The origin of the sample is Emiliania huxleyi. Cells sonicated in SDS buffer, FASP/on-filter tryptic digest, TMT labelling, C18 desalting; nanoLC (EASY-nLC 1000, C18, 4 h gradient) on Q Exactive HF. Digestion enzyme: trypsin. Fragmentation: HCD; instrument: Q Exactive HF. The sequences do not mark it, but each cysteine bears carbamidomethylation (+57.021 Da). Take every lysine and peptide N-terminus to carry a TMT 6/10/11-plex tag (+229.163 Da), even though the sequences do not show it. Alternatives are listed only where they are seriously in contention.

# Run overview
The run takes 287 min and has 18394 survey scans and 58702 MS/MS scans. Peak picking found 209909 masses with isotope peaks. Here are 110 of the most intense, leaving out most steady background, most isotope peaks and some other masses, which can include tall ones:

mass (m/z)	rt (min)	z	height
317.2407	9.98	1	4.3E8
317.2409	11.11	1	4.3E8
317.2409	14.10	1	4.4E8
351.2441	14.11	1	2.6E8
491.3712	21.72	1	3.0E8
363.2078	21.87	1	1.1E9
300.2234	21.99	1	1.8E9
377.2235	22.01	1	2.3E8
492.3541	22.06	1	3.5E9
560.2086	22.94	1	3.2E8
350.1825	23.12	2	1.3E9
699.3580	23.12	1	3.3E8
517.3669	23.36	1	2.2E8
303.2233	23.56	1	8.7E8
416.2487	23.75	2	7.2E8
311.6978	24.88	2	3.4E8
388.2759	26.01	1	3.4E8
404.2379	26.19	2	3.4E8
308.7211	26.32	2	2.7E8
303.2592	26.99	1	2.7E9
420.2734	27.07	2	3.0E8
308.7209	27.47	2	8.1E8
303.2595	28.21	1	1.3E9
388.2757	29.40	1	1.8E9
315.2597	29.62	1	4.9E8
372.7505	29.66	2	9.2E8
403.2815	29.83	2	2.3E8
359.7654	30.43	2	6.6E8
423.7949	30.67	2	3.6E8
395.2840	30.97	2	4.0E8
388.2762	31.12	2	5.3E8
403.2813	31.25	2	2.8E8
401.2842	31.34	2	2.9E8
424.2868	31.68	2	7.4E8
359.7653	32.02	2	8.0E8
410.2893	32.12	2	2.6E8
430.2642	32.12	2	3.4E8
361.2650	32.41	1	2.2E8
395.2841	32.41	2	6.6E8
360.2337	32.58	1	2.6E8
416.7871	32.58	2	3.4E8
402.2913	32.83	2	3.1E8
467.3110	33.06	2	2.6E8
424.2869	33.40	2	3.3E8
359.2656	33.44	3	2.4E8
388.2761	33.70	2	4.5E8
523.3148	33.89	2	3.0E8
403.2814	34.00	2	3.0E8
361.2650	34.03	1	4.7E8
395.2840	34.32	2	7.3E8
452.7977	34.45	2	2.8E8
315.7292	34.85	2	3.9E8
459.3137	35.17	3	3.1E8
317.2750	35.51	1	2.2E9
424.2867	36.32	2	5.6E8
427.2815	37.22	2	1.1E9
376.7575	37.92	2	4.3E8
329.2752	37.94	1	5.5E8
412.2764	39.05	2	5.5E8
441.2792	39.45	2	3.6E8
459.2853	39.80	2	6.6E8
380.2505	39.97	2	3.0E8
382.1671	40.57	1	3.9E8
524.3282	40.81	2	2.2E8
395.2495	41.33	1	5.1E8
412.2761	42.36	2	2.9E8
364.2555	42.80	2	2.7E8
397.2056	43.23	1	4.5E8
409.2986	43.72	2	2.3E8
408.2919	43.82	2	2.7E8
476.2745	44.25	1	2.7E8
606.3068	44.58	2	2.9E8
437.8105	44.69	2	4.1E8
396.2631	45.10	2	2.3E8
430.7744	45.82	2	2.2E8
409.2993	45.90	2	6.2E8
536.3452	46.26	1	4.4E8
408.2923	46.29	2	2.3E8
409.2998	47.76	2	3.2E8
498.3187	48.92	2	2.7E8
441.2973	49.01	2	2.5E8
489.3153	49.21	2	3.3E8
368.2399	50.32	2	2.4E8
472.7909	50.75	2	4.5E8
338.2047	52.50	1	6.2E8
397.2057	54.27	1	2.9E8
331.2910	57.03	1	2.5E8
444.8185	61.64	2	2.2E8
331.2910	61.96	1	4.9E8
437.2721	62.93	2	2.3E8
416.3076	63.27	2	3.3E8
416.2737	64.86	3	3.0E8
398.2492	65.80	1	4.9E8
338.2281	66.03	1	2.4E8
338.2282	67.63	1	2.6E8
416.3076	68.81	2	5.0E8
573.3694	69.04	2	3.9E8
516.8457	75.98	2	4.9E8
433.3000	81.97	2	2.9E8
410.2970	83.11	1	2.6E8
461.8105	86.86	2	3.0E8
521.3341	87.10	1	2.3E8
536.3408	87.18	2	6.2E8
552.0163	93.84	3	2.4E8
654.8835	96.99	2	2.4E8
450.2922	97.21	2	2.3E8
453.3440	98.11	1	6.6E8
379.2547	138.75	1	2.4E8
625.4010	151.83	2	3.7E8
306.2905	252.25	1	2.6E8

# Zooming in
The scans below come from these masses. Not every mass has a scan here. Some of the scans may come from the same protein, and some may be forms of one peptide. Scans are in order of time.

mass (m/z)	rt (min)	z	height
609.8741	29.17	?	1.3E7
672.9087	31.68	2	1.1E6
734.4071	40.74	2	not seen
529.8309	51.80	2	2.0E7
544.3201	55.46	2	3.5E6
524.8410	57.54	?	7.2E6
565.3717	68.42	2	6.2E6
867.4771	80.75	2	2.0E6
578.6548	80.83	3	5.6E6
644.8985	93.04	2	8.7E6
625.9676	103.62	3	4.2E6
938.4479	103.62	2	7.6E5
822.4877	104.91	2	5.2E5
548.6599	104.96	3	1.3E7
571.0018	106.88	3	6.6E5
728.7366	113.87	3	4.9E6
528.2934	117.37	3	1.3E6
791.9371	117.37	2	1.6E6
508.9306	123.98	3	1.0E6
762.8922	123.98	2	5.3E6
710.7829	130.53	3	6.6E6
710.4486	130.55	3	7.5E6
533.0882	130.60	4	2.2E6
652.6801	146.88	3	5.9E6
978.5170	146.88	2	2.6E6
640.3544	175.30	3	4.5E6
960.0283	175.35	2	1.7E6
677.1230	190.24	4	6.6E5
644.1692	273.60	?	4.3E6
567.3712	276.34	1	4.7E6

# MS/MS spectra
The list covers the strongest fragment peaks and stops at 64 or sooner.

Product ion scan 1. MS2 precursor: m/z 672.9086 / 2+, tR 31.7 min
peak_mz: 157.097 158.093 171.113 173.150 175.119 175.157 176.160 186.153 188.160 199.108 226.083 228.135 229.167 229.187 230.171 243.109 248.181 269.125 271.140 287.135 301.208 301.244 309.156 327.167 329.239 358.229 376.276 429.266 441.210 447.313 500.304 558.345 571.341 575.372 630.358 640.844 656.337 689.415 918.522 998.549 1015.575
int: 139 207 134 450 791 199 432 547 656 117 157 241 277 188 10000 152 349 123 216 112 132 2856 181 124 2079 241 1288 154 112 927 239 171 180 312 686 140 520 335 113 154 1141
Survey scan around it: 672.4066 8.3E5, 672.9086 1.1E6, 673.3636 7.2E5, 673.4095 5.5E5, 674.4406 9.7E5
Peak assignments:
- intact tag, 230.17
- a1, 301.24
- internal-PTQ-18, 309.16
- internal-PTQ, 327.17
- b1, 329.24
- y1, 376.28
- internal-PTQN, 441.21
- y2, 447.31
- y3-17, 558.35
- y3, 575.37
- y4, 689.42
- y6, 918.52
- y7-17, 998.55
- y7, 1015.58
Peptide call: VPTQNQAK with an M+1 precursor
Estimated probability: 0.99
Alternatives: none close

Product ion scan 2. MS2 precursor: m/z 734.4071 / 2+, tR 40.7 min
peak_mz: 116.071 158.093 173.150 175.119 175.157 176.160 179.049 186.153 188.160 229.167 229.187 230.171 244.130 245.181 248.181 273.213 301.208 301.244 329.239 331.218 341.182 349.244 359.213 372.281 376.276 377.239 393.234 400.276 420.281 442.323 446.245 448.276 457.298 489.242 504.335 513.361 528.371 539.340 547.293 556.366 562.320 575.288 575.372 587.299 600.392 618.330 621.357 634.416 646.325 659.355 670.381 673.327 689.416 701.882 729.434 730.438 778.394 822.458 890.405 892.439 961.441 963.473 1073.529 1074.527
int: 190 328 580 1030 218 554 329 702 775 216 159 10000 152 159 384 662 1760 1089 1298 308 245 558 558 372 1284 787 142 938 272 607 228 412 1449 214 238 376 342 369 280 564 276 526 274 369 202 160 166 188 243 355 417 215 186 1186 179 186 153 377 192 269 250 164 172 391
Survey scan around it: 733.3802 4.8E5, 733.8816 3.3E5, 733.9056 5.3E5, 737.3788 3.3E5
Peak assignments:
- intact tag, 230.17
- a1, 349.24
- y1, 376.28
- b1, 377.24
- a2, 420.28
- b2, 448.28
- y2, 504.34
- b3, 562.32
- y3, 575.37
- y4, 689.42
- b5, 778.39
- b6, 892.44
- b7, 963.47
- b8-18, 1073.53
- b8-18+i, 1074.53
Peptide call: FANSENAQK with an M+1 precursor
Estimated probability: 0.90
Alternatives: none close

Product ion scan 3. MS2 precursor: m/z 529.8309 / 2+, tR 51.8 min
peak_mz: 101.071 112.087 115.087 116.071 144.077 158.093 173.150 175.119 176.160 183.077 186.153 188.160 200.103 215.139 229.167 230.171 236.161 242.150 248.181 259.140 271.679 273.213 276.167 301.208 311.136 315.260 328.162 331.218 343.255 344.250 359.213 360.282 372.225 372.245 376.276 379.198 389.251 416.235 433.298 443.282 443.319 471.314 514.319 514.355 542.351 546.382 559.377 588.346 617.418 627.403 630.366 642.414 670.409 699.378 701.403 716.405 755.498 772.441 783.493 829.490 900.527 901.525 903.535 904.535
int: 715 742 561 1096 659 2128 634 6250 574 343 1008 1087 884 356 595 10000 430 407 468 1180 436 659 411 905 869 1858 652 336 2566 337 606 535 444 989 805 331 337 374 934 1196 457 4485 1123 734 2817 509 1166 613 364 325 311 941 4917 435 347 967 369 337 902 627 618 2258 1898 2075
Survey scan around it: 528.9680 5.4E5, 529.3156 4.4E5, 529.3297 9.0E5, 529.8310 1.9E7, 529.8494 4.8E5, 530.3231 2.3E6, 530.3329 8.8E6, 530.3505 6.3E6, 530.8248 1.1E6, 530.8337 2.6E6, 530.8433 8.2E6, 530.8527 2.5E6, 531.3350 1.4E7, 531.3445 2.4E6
Peak assignments:
- imm. Q, 101.07
- imm. R-17, 112.09
- y1-17, 158.09
- y1, 175.12
- internal-QA, 200.10
- internal-LT, 215.14
- intact tag, 230.17
- internal-QL, 242.15
- y2-17, 259.14
- y2, 276.17
- a1, 315.26
- internal-QAQ, 328.16
- b1, 343.26
- y3-17, 372.23
- y3, 389.25
- a2, 443.32
- b2, 471.31
- a3, 514.36
- b3, 542.35
- y5, 588.35
- a4, 642.41
- b4, 670.41
- y6-17, 699.38
- y6, 716.41
- a5, 755.50
- b5, 783.49
Peptide call: LQAQLTR
Estimated probability: 0.99
Alternatives: none close

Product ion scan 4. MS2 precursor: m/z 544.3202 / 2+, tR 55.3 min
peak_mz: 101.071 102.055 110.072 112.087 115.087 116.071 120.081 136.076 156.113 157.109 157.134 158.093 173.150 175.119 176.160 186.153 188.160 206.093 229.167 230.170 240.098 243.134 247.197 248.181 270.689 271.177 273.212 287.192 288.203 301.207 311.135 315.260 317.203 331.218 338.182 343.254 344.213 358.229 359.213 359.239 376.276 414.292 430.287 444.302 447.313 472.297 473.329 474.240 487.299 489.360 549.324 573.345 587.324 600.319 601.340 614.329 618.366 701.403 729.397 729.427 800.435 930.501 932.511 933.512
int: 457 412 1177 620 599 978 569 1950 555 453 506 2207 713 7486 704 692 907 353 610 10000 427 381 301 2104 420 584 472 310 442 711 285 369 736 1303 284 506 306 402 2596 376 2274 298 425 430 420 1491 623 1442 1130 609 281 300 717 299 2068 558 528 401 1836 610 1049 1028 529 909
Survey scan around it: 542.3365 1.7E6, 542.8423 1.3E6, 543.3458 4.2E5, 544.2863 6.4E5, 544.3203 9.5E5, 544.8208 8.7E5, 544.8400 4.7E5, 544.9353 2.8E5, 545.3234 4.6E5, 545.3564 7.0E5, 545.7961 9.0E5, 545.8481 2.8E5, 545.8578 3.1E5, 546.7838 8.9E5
Peak assignments:
- imm. Q, 101.07
- imm. E, 102.06
- imm. R-17, 112.09
- y1-18, 157.11
- y1-17, 158.09
- y1, 175.12
- intact tag, 230.17
- y2-17, 271.18
- y2, 288.20
- a1, 331.22
- b1, 359.21
- y3, 359.24
- a2, 444.30
- b2, 472.30
- y4, 487.30
- a3, 573.35
- b3, 601.34
- a4, 701.40
- b4, 729.40
- y6, 729.43
- b5, 800.44
Peptide call: ELEQAIR
Estimated probability: 0.95
Alternatives: none close

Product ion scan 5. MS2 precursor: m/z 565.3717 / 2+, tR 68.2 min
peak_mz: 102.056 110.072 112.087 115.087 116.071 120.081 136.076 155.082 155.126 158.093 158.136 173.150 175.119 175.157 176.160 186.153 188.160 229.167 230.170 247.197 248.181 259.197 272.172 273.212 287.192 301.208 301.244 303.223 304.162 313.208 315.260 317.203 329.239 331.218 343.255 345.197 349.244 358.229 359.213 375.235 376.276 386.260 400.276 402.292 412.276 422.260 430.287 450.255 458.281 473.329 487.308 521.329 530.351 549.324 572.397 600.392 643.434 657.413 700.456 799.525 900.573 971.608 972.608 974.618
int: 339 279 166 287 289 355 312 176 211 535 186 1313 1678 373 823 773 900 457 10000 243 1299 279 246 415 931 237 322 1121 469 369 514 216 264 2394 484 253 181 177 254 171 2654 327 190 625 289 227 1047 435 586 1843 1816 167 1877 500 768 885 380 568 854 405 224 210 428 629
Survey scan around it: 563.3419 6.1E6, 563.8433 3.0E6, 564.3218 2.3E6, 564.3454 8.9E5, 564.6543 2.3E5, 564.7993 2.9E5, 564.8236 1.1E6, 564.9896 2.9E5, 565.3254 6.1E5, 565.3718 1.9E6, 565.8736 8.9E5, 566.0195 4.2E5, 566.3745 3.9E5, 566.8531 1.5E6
Peak assignments:
- intact tag, 230.17
- a1, 303.22
- b1, 331.22
- y1, 376.28
- a2, 402.29
- b2-18, 412.28
- b2, 430.29
- b3, 487.31
- y3, 572.40
- y4, 643.43
- y5, 700.46
- y6, 799.53
Peptide call: TVGAPVK
Estimated probability: 0.55
Alternatives: TVGAVPK, 0.10
These differ by one swap of neighbours.

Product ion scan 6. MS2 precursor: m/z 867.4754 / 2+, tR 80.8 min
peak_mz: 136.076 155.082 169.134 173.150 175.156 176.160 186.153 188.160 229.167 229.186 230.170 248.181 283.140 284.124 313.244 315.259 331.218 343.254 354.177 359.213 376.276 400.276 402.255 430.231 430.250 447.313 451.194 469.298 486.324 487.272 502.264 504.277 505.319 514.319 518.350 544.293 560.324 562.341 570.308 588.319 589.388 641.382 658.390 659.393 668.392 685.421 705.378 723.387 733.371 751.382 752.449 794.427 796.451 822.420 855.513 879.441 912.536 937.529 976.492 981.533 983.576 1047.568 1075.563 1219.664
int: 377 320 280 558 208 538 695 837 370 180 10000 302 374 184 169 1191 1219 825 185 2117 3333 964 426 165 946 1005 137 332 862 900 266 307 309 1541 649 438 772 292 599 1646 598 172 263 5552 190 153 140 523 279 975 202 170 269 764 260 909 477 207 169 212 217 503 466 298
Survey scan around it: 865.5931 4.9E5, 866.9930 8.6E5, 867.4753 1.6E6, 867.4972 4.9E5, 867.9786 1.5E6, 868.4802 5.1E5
Peak assignments:
- imm. Y, 136.08
- internal-GP, 155.08
- intact tag, 230.17
- internal-PGE, 284.12
- a1, 331.22
- b1, 359.21
- y1, 376.28
- a2, 402.26
- b2, 430.25
- b3, 487.27
- y2, 505.32
- a4, 560.32
- y3, 562.34
- b4-18, 570.31
- b4, 588.32
- y4-18, 641.38
- y4, 659.39
- a5, 723.39
- b5-18, 733.37
- b5, 751.38
- a6, 794.43
- b6, 822.42
- y6, 855.51
- b7, 879.44
- y7, 912.54
- b8, 976.49
- y8, 983.58
- a9, 1047.57
- b9, 1075.56
Peptide call: EAGTYAGPVPGEK
Estimated probability: 0.99
Alternatives: none close
Probable second peptide in the scan: IGNPGQANYAAAK (2+), giving b2 400.28, y2 447.31, b3 514.32, y3 518.35, y4 589.39, b5 668.39, y5 752.45, b6 796.45, y7 937.53, b8 981.53, y10 1219.66

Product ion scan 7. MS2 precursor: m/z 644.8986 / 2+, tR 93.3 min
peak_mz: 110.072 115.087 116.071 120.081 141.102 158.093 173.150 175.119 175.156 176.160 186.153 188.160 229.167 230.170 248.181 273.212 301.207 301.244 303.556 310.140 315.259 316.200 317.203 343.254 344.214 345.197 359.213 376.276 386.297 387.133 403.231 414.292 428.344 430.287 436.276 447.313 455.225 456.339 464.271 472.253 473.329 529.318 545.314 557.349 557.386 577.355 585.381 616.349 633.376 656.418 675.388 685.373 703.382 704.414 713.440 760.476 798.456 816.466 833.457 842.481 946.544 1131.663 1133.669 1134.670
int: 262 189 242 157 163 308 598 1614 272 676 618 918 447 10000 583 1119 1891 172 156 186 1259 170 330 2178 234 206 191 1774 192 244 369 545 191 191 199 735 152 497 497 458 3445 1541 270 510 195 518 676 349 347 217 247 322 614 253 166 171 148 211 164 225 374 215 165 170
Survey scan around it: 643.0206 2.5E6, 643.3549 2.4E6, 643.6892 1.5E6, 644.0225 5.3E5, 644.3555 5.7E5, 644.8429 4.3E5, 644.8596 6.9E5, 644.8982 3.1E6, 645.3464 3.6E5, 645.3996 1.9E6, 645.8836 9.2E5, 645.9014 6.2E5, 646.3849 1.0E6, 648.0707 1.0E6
Peak assignments:
- intact tag, 230.17
- a1, 315.26
- b1, 343.25
- y1, 376.28
- a2, 428.34
- y2-17, 430.29
- y2, 447.31
- b2, 456.34
- a3, 557.39
- b3, 585.38
- y4-17, 616.35
- y4, 633.38
- b4, 656.42
- y5, 704.41
- b5, 713.44
- y6, 833.46
- b6, 842.48
- y7, 946.54
Peptide call: LLEAGEAK
Estimated probability: 0.95
Alternatives: none close
Probable second peptide in the scan: ALDSSIPK (2+), giving b2 414.29, y2 473.33, b3 529.32, b5 703.38, y5 760.48, b6 816.47

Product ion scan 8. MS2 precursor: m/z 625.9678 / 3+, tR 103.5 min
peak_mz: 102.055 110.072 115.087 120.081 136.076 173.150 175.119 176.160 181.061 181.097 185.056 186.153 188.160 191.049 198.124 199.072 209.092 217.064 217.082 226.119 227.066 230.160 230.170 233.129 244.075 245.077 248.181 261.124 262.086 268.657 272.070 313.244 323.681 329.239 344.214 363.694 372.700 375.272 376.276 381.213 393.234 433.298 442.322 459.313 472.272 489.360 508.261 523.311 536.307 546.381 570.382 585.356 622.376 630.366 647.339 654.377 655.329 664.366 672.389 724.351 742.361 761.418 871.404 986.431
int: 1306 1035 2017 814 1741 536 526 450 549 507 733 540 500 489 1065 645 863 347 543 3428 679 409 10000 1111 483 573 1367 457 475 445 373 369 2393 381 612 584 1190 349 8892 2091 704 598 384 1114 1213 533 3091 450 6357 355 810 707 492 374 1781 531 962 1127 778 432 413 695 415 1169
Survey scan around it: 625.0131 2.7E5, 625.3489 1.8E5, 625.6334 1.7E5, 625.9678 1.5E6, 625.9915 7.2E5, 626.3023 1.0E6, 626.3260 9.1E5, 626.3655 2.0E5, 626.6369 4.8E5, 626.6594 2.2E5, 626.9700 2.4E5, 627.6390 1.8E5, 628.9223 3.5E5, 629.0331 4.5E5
Peak assignments:
- imm. E, 102.06
- imm. F, 120.08
- imm. Y, 136.08
- internal-PQ-28, 198.12
- internal-SE-18, 199.07
- internal-SE, 217.08
- internal-PQ, 226.12
- internal-ED-18, 227.07
- intact tag, 230.17
- internal-ED, 245.08
- y2(2+), 268.66
- y4-17(2+), 372.70
- y1, 376.28
- y4(2+), 381.21
- b1, 393.23
- b2, 508.26
- y2, 536.31
- y3-17, 647.34
- b3, 655.33
- y3, 664.37
- b4-18, 724.35
- b4, 742.36
- y4, 761.42
- b5, 871.40
- b6, 986.43
Peptide call: YDFSEDEPQCK
Estimated probability: 0.99
Alternatives: none close

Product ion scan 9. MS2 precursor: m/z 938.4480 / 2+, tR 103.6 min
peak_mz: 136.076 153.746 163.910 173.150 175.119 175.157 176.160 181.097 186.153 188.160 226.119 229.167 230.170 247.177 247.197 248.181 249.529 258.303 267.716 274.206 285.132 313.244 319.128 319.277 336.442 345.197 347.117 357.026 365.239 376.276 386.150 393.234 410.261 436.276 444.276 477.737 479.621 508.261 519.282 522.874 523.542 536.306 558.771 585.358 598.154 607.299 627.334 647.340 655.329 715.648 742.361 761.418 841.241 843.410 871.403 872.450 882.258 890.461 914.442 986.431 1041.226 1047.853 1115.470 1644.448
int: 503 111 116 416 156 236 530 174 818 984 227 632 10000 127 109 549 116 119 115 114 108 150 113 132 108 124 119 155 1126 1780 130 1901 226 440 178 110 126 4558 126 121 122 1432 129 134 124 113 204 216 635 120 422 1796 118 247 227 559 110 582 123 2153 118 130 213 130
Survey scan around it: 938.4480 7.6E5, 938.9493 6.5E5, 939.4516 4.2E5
The same neutral mass as scan 8, at another charge and at about the same time. Recurring here: that scan's b2, b3, b4, b5, b6, y1, y2 and y4.
Peak assignments:
- imm. Y, 136.08
- internal-PQ, 226.12
- intact tag, 230.17
- a1, 365.24
- y1, 376.28
- internal-PQC, 386.15
- b1, 393.23
- b2, 508.26
- y2-17, 519.28
- y2, 536.31
- a3, 627.33
- y3-17, 647.34
- b3, 655.33
- b4, 742.36
- y4, 761.42
- a5, 843.41
- b5, 871.40
- y5-18, 872.45
- y5, 890.46
- b6, 986.43
- b7, 1115.47
Peptide call: YDFSEDEPQCK
Estimated probability: 0.99
Alternatives: none close

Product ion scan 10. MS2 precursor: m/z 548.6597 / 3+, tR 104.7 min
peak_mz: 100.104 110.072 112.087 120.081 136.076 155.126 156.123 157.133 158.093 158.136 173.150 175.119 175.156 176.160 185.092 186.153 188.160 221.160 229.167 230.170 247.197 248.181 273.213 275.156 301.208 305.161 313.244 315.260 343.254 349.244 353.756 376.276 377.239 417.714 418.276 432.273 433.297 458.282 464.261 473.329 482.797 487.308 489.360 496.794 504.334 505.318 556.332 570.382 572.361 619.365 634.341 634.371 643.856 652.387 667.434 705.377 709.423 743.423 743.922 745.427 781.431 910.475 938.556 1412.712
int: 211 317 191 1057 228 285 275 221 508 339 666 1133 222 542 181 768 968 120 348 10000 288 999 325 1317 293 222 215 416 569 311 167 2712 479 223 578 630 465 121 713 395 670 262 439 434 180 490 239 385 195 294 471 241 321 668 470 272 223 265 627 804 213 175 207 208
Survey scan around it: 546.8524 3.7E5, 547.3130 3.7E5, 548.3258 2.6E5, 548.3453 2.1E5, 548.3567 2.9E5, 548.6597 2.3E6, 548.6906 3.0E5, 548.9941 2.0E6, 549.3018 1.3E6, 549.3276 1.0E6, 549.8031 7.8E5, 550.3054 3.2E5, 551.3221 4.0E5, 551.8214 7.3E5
Peak assignments:
- imm. F, 120.08
- intact tag, 230.17
- a1, 349.24
- y1, 376.28
- b1, 377.24
- b3(2+), 432.27
- y2-18, 487.31
- b4(2+), 496.79
- y2, 505.32
- y6(2+), 634.37
- y3, 652.39
- y4, 781.43
- y5, 910.48
Peptide call: FKEEFEK
Estimated probability: 0.99
Alternatives: none close

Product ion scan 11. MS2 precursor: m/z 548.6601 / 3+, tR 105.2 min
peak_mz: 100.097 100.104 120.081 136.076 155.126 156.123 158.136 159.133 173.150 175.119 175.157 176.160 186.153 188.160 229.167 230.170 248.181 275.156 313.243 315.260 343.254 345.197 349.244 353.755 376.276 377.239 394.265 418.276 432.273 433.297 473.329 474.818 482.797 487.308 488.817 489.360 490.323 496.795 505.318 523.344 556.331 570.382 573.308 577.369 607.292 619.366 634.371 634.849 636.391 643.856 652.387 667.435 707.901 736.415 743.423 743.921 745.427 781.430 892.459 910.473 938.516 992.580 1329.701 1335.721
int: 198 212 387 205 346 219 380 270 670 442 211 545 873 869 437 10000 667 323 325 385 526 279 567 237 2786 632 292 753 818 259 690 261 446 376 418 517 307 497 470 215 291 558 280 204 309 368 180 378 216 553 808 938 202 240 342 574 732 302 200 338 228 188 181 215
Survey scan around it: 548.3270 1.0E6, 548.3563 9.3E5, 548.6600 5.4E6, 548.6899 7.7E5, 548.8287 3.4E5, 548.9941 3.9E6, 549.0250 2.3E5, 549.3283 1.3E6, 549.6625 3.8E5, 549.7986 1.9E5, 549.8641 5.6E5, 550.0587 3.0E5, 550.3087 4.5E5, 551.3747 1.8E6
The same precursor as scan 10. Shared peaks include scan 10's b3(2+), b4(2+), y1, y2, y3, y4, y5 and y6(2+).
Peak assignments:
- imm. F, 120.08
- intact tag, 230.17
- a1, 349.24
- y1, 376.28
- b1, 377.24
- b3(2+), 432.27
- y2-18, 487.31
- b4(2+), 496.80
- y2, 505.32
- y6(2+), 634.37
- b6(2+), 634.85
- y3, 652.39
- y4, 781.43
- y5-18, 892.46
- y5, 910.47
- b4, 992.58
Peptide call: FKEEFEK
Estimated probability: 0.99
Alternatives: none close

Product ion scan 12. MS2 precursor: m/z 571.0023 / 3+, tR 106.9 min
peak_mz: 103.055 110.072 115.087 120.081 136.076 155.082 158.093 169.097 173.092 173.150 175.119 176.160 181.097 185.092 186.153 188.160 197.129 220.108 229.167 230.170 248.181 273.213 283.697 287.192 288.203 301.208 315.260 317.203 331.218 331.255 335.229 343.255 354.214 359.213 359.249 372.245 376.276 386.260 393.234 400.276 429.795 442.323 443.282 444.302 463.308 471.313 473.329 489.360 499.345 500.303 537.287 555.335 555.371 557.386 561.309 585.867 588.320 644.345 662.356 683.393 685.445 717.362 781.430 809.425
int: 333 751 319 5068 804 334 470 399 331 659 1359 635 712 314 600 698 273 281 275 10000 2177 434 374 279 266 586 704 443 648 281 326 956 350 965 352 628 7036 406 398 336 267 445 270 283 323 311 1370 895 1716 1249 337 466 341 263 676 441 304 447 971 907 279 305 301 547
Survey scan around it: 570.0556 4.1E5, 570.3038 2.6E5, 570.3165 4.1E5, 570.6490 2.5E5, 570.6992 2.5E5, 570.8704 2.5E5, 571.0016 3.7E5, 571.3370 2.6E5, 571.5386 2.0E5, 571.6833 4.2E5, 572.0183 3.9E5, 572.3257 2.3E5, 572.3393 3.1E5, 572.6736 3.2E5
Peak assignments: none made
Peptide call: none found

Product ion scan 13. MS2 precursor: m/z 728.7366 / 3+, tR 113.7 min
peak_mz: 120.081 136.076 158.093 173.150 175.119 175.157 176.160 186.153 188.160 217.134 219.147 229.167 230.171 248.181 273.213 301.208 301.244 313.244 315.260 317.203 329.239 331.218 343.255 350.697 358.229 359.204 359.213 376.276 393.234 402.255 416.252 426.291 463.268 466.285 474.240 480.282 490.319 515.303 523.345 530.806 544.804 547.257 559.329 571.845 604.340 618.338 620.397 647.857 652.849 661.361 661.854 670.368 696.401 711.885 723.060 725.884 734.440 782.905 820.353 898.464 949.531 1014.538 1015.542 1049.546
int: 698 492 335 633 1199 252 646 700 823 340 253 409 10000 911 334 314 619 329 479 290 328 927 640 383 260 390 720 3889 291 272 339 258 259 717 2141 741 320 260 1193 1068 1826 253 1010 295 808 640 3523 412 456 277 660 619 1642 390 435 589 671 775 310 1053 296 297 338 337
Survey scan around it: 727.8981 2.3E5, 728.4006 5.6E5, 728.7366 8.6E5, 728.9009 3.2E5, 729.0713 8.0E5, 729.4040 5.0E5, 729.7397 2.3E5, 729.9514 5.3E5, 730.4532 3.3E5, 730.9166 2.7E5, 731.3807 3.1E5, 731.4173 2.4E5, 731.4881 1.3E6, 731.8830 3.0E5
Peak assignments:
- imm. F, 120.08
- intact tag, 230.17
- a1, 331.22
- b1, 359.21
- y1, 376.28
- b3(2+), 416.25
- b2, 474.24
- b4(2+), 480.28
- y2, 523.35
- b5(2+), 544.80
- b6(2+), 618.34
- y3, 620.40
- b7-18(2+), 652.85
- b7(2+), 661.85
- precursor-17(3+), 723.06
- b8(2+), 725.88
- y4, 734.44
- b9(2+), 782.91
- y6, 949.53
Peptide call: EDKQEFSQNPFK
Estimated probability: 0.99
Alternatives: none close

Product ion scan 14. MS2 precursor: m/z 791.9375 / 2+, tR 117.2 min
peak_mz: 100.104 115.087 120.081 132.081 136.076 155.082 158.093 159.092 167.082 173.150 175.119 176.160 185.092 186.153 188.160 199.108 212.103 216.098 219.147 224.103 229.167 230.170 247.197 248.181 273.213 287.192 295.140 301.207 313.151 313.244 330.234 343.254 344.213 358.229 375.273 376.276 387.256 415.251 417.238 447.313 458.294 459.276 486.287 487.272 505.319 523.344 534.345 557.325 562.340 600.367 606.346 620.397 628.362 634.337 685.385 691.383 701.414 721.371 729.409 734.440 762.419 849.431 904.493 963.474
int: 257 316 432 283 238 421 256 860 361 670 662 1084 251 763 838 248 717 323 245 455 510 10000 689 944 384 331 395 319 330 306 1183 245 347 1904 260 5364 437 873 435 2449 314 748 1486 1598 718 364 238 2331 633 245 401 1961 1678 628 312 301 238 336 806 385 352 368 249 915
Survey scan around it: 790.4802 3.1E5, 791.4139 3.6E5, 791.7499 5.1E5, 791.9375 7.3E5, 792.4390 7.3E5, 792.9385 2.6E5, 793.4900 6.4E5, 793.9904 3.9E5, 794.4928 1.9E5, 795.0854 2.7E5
Against scan 13, this peptide measures about 601.33 Da lighter. Shared peaks include that scan's y1, y2, y3 and y4.
Peak assignments:
- imm. F, 120.08
- intact tag, 230.17
- a1, 330.23
- b1, 358.23
- y1, 376.28
- a2, 459.28
- b2, 487.27
- y2, 523.34
- a3, 606.35
- y3, 620.40
- b3, 634.34
- b4, 721.37
- y4, 734.44
- b5, 849.43
- b6, 963.47
Peptide call: QEFSQNPFK
Estimated probability: 0.99
Alternatives: none close

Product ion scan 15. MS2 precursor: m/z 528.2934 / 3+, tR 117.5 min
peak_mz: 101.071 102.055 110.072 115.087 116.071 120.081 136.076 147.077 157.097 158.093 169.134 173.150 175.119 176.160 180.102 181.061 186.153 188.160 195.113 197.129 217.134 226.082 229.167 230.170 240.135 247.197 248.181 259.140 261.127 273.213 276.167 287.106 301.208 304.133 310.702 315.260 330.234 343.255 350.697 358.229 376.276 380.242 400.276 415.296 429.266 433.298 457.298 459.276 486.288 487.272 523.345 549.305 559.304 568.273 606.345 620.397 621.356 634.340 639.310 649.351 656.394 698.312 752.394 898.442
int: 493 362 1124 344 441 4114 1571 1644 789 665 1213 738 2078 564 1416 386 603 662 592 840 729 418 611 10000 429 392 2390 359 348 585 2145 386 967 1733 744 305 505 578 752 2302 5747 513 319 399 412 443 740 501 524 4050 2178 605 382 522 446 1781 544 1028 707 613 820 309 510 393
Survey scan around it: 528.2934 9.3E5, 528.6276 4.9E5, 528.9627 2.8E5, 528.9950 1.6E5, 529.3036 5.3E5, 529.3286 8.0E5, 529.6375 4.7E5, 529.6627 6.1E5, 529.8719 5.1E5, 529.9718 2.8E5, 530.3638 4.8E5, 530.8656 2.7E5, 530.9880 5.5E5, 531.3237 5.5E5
The same neutral mass as scan 14, at another charge and at about the same time. Recurring here: that scan's b1, b2, b3, y1, y2 and y3.
Peak assignments:
- imm. Q, 101.07
- imm. E, 102.06
- imm. F, 120.08
- intact tag, 230.17
- y3(2+), 310.70
- a1, 330.23
- b1, 358.23
- y1, 376.28
- a2, 459.28
- b2, 487.27
- y2, 523.35
- a3, 606.35
- y3, 620.40
- b3, 634.34
Peptide call: QEFSQNPFK
Estimated probability: 0.98
Alternatives: none close

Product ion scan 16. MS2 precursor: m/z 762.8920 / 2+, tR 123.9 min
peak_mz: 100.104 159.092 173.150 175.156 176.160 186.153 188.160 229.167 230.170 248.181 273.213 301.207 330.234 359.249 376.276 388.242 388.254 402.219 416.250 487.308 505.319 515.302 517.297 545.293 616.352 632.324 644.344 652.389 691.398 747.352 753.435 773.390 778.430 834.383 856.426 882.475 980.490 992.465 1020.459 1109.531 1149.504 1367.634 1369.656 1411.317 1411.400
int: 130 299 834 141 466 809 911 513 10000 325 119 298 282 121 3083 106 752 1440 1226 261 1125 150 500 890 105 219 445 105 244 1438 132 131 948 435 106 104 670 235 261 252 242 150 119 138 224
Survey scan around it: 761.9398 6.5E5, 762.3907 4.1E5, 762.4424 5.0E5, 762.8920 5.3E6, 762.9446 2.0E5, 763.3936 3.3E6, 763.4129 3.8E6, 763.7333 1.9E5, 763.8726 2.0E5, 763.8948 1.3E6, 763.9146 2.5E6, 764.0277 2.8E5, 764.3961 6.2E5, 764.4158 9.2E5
Peak assignments:
- imm. W, 159.09
- intact tag, 230.17
- y1-17, 359.25
- y1, 376.28
- a1, 388.25
- b1, 416.25
- y2-18, 487.31
- y2, 505.32
- a2, 517.30
- b2, 545.29
- b3, 632.32
- y3, 691.40
- b4, 747.35
- y4, 778.43
- b5, 834.38
- y6, 980.49
- a6, 992.47
- b6, 1020.46
- y7, 1109.53
- b7, 1149.50
Peptide call: WESDSWEK
Estimated probability: 0.99
Alternatives: none close

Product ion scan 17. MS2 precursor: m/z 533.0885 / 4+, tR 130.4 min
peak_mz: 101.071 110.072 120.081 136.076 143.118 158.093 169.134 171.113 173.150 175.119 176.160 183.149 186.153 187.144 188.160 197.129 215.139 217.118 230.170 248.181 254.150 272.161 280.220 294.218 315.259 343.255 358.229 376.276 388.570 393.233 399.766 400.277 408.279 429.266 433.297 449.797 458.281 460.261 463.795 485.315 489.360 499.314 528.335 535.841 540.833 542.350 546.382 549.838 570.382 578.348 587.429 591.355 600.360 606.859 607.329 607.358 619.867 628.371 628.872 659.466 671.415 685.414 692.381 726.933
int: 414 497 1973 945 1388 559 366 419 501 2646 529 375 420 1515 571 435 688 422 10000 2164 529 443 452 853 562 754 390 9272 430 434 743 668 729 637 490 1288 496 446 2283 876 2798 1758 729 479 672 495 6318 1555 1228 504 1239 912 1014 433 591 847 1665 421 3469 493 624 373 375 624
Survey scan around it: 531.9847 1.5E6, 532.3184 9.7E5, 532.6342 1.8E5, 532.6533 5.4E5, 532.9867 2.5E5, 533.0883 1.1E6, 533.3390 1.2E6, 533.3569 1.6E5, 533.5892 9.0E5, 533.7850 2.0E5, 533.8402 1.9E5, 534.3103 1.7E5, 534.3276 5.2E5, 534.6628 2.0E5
Peak assignments:
- imm. Q, 101.07
- internal-GL-28, 143.12
- internal-GL, 171.11
- internal-LT-28, 187.14
- internal-LT-18, 197.13
- internal-LT, 215.14
- intact tag, 230.17
- internal-TGL-18, 254.15
- internal-TGL, 272.16
- b1(2+), 294.22
- y1, 376.28
- b3(2+), 399.77
- b4(2+), 463.80
- y2, 489.36
- b5(2+), 499.31
- b6-18(2+), 540.83
- y3, 546.38
- b6(2+), 549.84
- b1, 587.43
- b7-18(2+), 591.36
- b7(2+), 600.36
- b8-18(2+), 619.87
- b8(2+), 628.87
- y4, 659.47
- b9(2+), 685.41
- b10-18(2+), 726.93
Peptide call: KPNQATTGLTLGLK
Estimated probability: 0.99
Alternatives: none close

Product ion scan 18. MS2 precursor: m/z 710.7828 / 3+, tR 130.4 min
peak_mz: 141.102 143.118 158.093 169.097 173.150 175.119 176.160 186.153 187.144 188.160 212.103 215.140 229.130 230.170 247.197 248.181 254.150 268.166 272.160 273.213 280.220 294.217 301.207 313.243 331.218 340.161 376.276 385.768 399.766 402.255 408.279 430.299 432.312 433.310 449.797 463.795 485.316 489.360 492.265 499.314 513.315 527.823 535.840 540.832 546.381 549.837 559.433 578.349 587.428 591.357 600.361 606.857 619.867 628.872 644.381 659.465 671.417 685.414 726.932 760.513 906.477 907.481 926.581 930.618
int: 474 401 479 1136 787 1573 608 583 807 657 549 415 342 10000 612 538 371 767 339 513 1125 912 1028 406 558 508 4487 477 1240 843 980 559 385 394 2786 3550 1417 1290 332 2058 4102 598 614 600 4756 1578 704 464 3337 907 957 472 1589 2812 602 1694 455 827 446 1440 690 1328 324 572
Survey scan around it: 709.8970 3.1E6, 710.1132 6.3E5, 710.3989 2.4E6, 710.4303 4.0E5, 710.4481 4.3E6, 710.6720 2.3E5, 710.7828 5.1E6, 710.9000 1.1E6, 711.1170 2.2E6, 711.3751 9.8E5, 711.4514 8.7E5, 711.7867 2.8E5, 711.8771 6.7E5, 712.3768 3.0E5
Peak assignments:
- internal-LT-28, 187.14
- internal-PN, 212.10
- internal-LT, 215.14
- intact tag, 230.17
- internal-TGL-18, 254.15
- internal-TGL, 272.16
- b1(2+), 294.22
- internal-PNQ, 340.16
- y1, 376.28
- b3(2+), 399.77
- b4(2+), 463.80
- y2, 489.36
- b5(2+), 499.31
- b6-18(2+), 540.83
- y3, 546.38
- b6(2+), 549.84
- a1, 559.43
- b1, 587.43
- b7-18(2+), 591.36
- b7(2+), 600.36
- b8-18(2+), 619.87
- b8(2+), 628.87
- y4, 659.47
- b9(2+), 685.41
- b10-18(2+), 726.93
- y5, 760.51
- b4, 926.58
- y7, 930.62
Peptide call: KPNQATTGLTLGLK with an M+1 precursor
Estimated probability: 0.99
Alternatives: none close

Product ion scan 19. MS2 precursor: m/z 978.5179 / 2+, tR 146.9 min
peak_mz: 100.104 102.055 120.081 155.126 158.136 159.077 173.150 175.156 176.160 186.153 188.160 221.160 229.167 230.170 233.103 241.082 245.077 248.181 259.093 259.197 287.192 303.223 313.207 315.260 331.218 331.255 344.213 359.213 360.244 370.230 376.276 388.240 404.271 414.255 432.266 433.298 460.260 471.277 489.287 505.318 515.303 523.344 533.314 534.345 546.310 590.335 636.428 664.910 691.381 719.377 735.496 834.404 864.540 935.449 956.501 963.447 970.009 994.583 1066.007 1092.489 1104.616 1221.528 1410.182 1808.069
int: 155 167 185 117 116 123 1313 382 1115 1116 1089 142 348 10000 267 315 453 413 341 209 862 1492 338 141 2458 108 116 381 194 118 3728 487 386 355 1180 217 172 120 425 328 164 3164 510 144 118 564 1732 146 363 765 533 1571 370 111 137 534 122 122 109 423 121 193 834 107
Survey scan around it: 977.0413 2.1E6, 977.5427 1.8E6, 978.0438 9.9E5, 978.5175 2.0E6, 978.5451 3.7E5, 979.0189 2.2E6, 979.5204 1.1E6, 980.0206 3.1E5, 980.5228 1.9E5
Peak assignments:
- imm. E, 102.06
- imm. F, 120.08
- internal-TG, 159.08
- intact tag, 230.17
- internal-EE-18, 241.08
- internal-ED, 245.08
- internal-EE, 259.09
- a1, 303.22
- b1, 331.22
- y1, 376.28
- a2, 404.27
- b2-18, 414.26
- b2, 432.27
- a3, 505.32
- b3-18, 515.30
- y2, 523.34
- b3, 533.31
- b4, 590.34
- y3, 636.43
- a5, 691.38
- b5, 719.38
- y4, 735.50
- b6, 834.40
- y5, 864.54
- a7, 935.45
- b7, 963.45
- precursor-17(2+), 970.01
- b8, 1092.49
- y7-18, 1104.62
- b9, 1221.53
Peptide call: TTTGEDEEEVLFK
Estimated probability: 0.99
Alternatives: none close

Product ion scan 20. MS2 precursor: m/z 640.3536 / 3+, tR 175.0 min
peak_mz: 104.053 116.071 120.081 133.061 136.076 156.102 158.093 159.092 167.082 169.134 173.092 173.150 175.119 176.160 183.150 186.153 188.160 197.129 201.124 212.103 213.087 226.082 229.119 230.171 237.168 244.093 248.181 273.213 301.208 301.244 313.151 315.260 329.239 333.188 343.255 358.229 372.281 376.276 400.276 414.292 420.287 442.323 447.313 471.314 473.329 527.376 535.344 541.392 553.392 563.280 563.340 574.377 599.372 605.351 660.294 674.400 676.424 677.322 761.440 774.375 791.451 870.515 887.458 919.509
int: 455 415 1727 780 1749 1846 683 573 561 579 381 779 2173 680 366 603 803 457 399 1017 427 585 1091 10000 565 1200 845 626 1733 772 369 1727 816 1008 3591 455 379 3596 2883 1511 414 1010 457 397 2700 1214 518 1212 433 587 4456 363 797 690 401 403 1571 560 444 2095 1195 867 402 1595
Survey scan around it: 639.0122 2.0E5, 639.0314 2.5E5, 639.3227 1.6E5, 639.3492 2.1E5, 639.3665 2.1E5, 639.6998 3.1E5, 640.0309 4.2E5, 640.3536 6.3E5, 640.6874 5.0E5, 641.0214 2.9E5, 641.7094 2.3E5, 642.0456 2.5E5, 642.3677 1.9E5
Peak assignments:
- imm. Y, 136.08
- y1-17, 158.09
- y1, 175.12
- intact tag, 230.17
- a1, 273.21
- b1, 301.21
- internal-PNT, 313.15
- y3, 333.19
- a2, 372.28
- b2, 400.28
- a3, 535.34
- y5, 563.28
- b3, 563.34
- y6-17, 660.29
- b4, 676.42
- y6, 677.32
- y7, 774.38
- b5, 791.45
- y8, 887.46
- b6, 919.51
Peptide call: AVYIDQILPNTEASR
Estimated probability: 0.99
Alternatives: none close

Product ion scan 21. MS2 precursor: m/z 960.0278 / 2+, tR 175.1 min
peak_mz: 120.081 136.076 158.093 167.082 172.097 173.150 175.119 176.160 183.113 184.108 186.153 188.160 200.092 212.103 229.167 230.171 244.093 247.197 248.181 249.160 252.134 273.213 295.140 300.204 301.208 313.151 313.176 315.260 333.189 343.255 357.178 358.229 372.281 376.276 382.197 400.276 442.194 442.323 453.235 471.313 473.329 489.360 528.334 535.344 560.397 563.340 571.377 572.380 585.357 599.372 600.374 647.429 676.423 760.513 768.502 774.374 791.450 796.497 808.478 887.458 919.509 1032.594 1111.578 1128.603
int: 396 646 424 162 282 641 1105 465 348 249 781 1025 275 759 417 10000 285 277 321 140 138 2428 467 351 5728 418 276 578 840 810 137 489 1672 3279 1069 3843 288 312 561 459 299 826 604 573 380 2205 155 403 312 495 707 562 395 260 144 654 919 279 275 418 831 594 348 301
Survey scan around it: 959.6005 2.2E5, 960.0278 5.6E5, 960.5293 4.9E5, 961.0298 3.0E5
The same neutral mass as scan 20, at another charge and at about the same time. The peaks in common include that scan's b3, b4, b5, b6, y1, y3, y7 and y8.
Peak assignments:
- imm. Y, 136.08
- y1-17, 158.09
- y1, 175.12
- internal-PN-28, 184.11
- internal-PN, 212.10
- intact tag, 230.17
- internal-DQ, 244.09
- a1, 273.21
- internal-PNT-18, 295.14
- b1, 301.21
- internal-PNT, 313.15
- y3, 333.19
- internal-IDQ, 357.18
- a2, 372.28
- b2, 400.28
- internal-PNTE, 442.19
- a3, 535.34
- b3, 563.34
- b4, 676.42
- y7, 774.37
- b5, 791.45
- y8, 887.46
- b6, 919.51
- b7, 1032.59
- y10-17, 1111.58
- y10, 1128.60
Peptide call: AVYIDQILPNTEASR
Estimated probability: 0.99
Alternatives: none close

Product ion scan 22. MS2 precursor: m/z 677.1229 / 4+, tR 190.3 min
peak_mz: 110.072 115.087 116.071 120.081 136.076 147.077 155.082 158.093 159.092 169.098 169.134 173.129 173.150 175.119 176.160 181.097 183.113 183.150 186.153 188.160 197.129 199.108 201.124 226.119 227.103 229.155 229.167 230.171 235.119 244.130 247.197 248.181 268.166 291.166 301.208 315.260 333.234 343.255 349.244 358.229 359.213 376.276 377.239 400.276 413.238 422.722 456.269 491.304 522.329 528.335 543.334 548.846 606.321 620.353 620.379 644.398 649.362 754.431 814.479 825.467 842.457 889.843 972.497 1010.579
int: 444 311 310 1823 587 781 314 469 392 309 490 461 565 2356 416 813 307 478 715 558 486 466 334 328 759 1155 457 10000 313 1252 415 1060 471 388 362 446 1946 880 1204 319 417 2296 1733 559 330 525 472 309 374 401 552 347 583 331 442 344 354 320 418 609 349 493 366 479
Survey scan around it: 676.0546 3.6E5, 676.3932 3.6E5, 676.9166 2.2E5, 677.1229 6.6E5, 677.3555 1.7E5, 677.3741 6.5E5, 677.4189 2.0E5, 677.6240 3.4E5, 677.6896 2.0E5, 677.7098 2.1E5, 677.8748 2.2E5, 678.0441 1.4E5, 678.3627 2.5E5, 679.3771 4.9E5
Peak assignments: none made
Peptide call: none found

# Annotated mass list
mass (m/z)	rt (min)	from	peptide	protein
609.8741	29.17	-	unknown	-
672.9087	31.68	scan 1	VPTQNQAK with an M+1 precursor	Cytochrome c oxidase subunit VIb (R1DJ54)
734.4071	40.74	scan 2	FANSENAQK with an M+1 precursor	RanBD1 domain-containing protein (A0A7S3TQK0)
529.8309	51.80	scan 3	LQAQLTR	PDZ domain-containing protein (A0A7S3RFE6)
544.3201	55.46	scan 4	ELEQAIR	-
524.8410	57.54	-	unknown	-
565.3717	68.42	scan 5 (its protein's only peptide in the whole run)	TVGAPVK (uncertain)	Dynamin family protein (R1D2D5), if the peptide is right (rests on one peptide)
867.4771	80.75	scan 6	EAGTYAGPVPGEK	Cytochrome c oxidase subunit VIb (R1DJ54)
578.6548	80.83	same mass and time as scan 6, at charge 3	EAGTYAGPVPGEK	Cytochrome c oxidase subunit VIb (R1DJ54)
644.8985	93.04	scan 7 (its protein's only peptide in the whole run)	LLEAGEAK	Sugar phosphate transporter domain-containing protein (A0A7S3SSG8) (rests on one peptide)
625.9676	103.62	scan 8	YDFSEDEPQCK	Cytochrome c oxidase subunit VIb (R1DJ54)
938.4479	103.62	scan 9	YDFSEDEPQCK	Cytochrome c oxidase subunit VIb (R1DJ54)
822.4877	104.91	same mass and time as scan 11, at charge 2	FKEEFEK	RanBD1 domain-containing protein (A0A7S3TQK0)
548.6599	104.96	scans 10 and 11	FKEEFEK	RanBD1 domain-containing protein (A0A7S3TQK0)
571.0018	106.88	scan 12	unknown	-
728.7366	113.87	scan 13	EDKQEFSQNPFK	PDZ domain-containing protein (A0A7S3RFE6)
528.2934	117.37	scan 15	QEFSQNPFK	PDZ domain-containing protein (A0A7S3RFE6)
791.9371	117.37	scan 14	QEFSQNPFK	PDZ domain-containing protein (A0A7S3RFE6)
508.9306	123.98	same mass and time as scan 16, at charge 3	WESDSWEK	RanBD1 domain-containing protein (A0A7S3TQK0)
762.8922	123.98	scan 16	WESDSWEK	RanBD1 domain-containing protein (A0A7S3TQK0)
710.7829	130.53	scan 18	KPNQATTGLTLGLK with an M+1 precursor	PDZ domain-containing protein (A0A7S3RFE6)
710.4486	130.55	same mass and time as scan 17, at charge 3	KPNQATTGLTLGLK	PDZ domain-containing protein (A0A7S3RFE6)
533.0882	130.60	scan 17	KPNQATTGLTLGLK	PDZ domain-containing protein (A0A7S3RFE6)
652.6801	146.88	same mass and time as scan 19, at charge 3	TTTGEDEEEVLFK	RanBD1 domain-containing protein (A0A7S3TQK0)
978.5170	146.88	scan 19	TTTGEDEEEVLFK	RanBD1 domain-containing protein (A0A7S3TQK0)
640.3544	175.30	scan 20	AVYIDQILPNTEASR	PDZ domain-containing protein (A0A7S3RFE6)
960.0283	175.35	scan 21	AVYIDQILPNTEASR	PDZ domain-containing protein (A0A7S3RFE6)
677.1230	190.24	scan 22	unknown	-
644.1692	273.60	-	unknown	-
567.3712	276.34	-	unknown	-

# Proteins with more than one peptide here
- Scans 1, 6, 8 and 9: 3 peptides of Cytochrome c oxidase subunit VIb (EMIHUDRAFT_432459, R1DJ54). These scans cover residues 14-21, 35-45 and 68-80 of its 84 residues.
- Scans 2, 10, 11, 16 and 19: 4 peptides of RanBD1 domain-containing protein (EHUX00137_LOCUS41587, A0A7S3TQK0). These scans cover residues 72-84, 92-99 and 230-245 of its 285 residues.
- Scans 3, 13, 14, 15, 17, 18, 20 and 21: 5 peptides of PDZ domain-containing protein (EHUX00137_LOCUS1011, A0A7S3RFE6). These scans cover residues 71-84, 92-106, 218-224 and 228-239 of its 241 residues.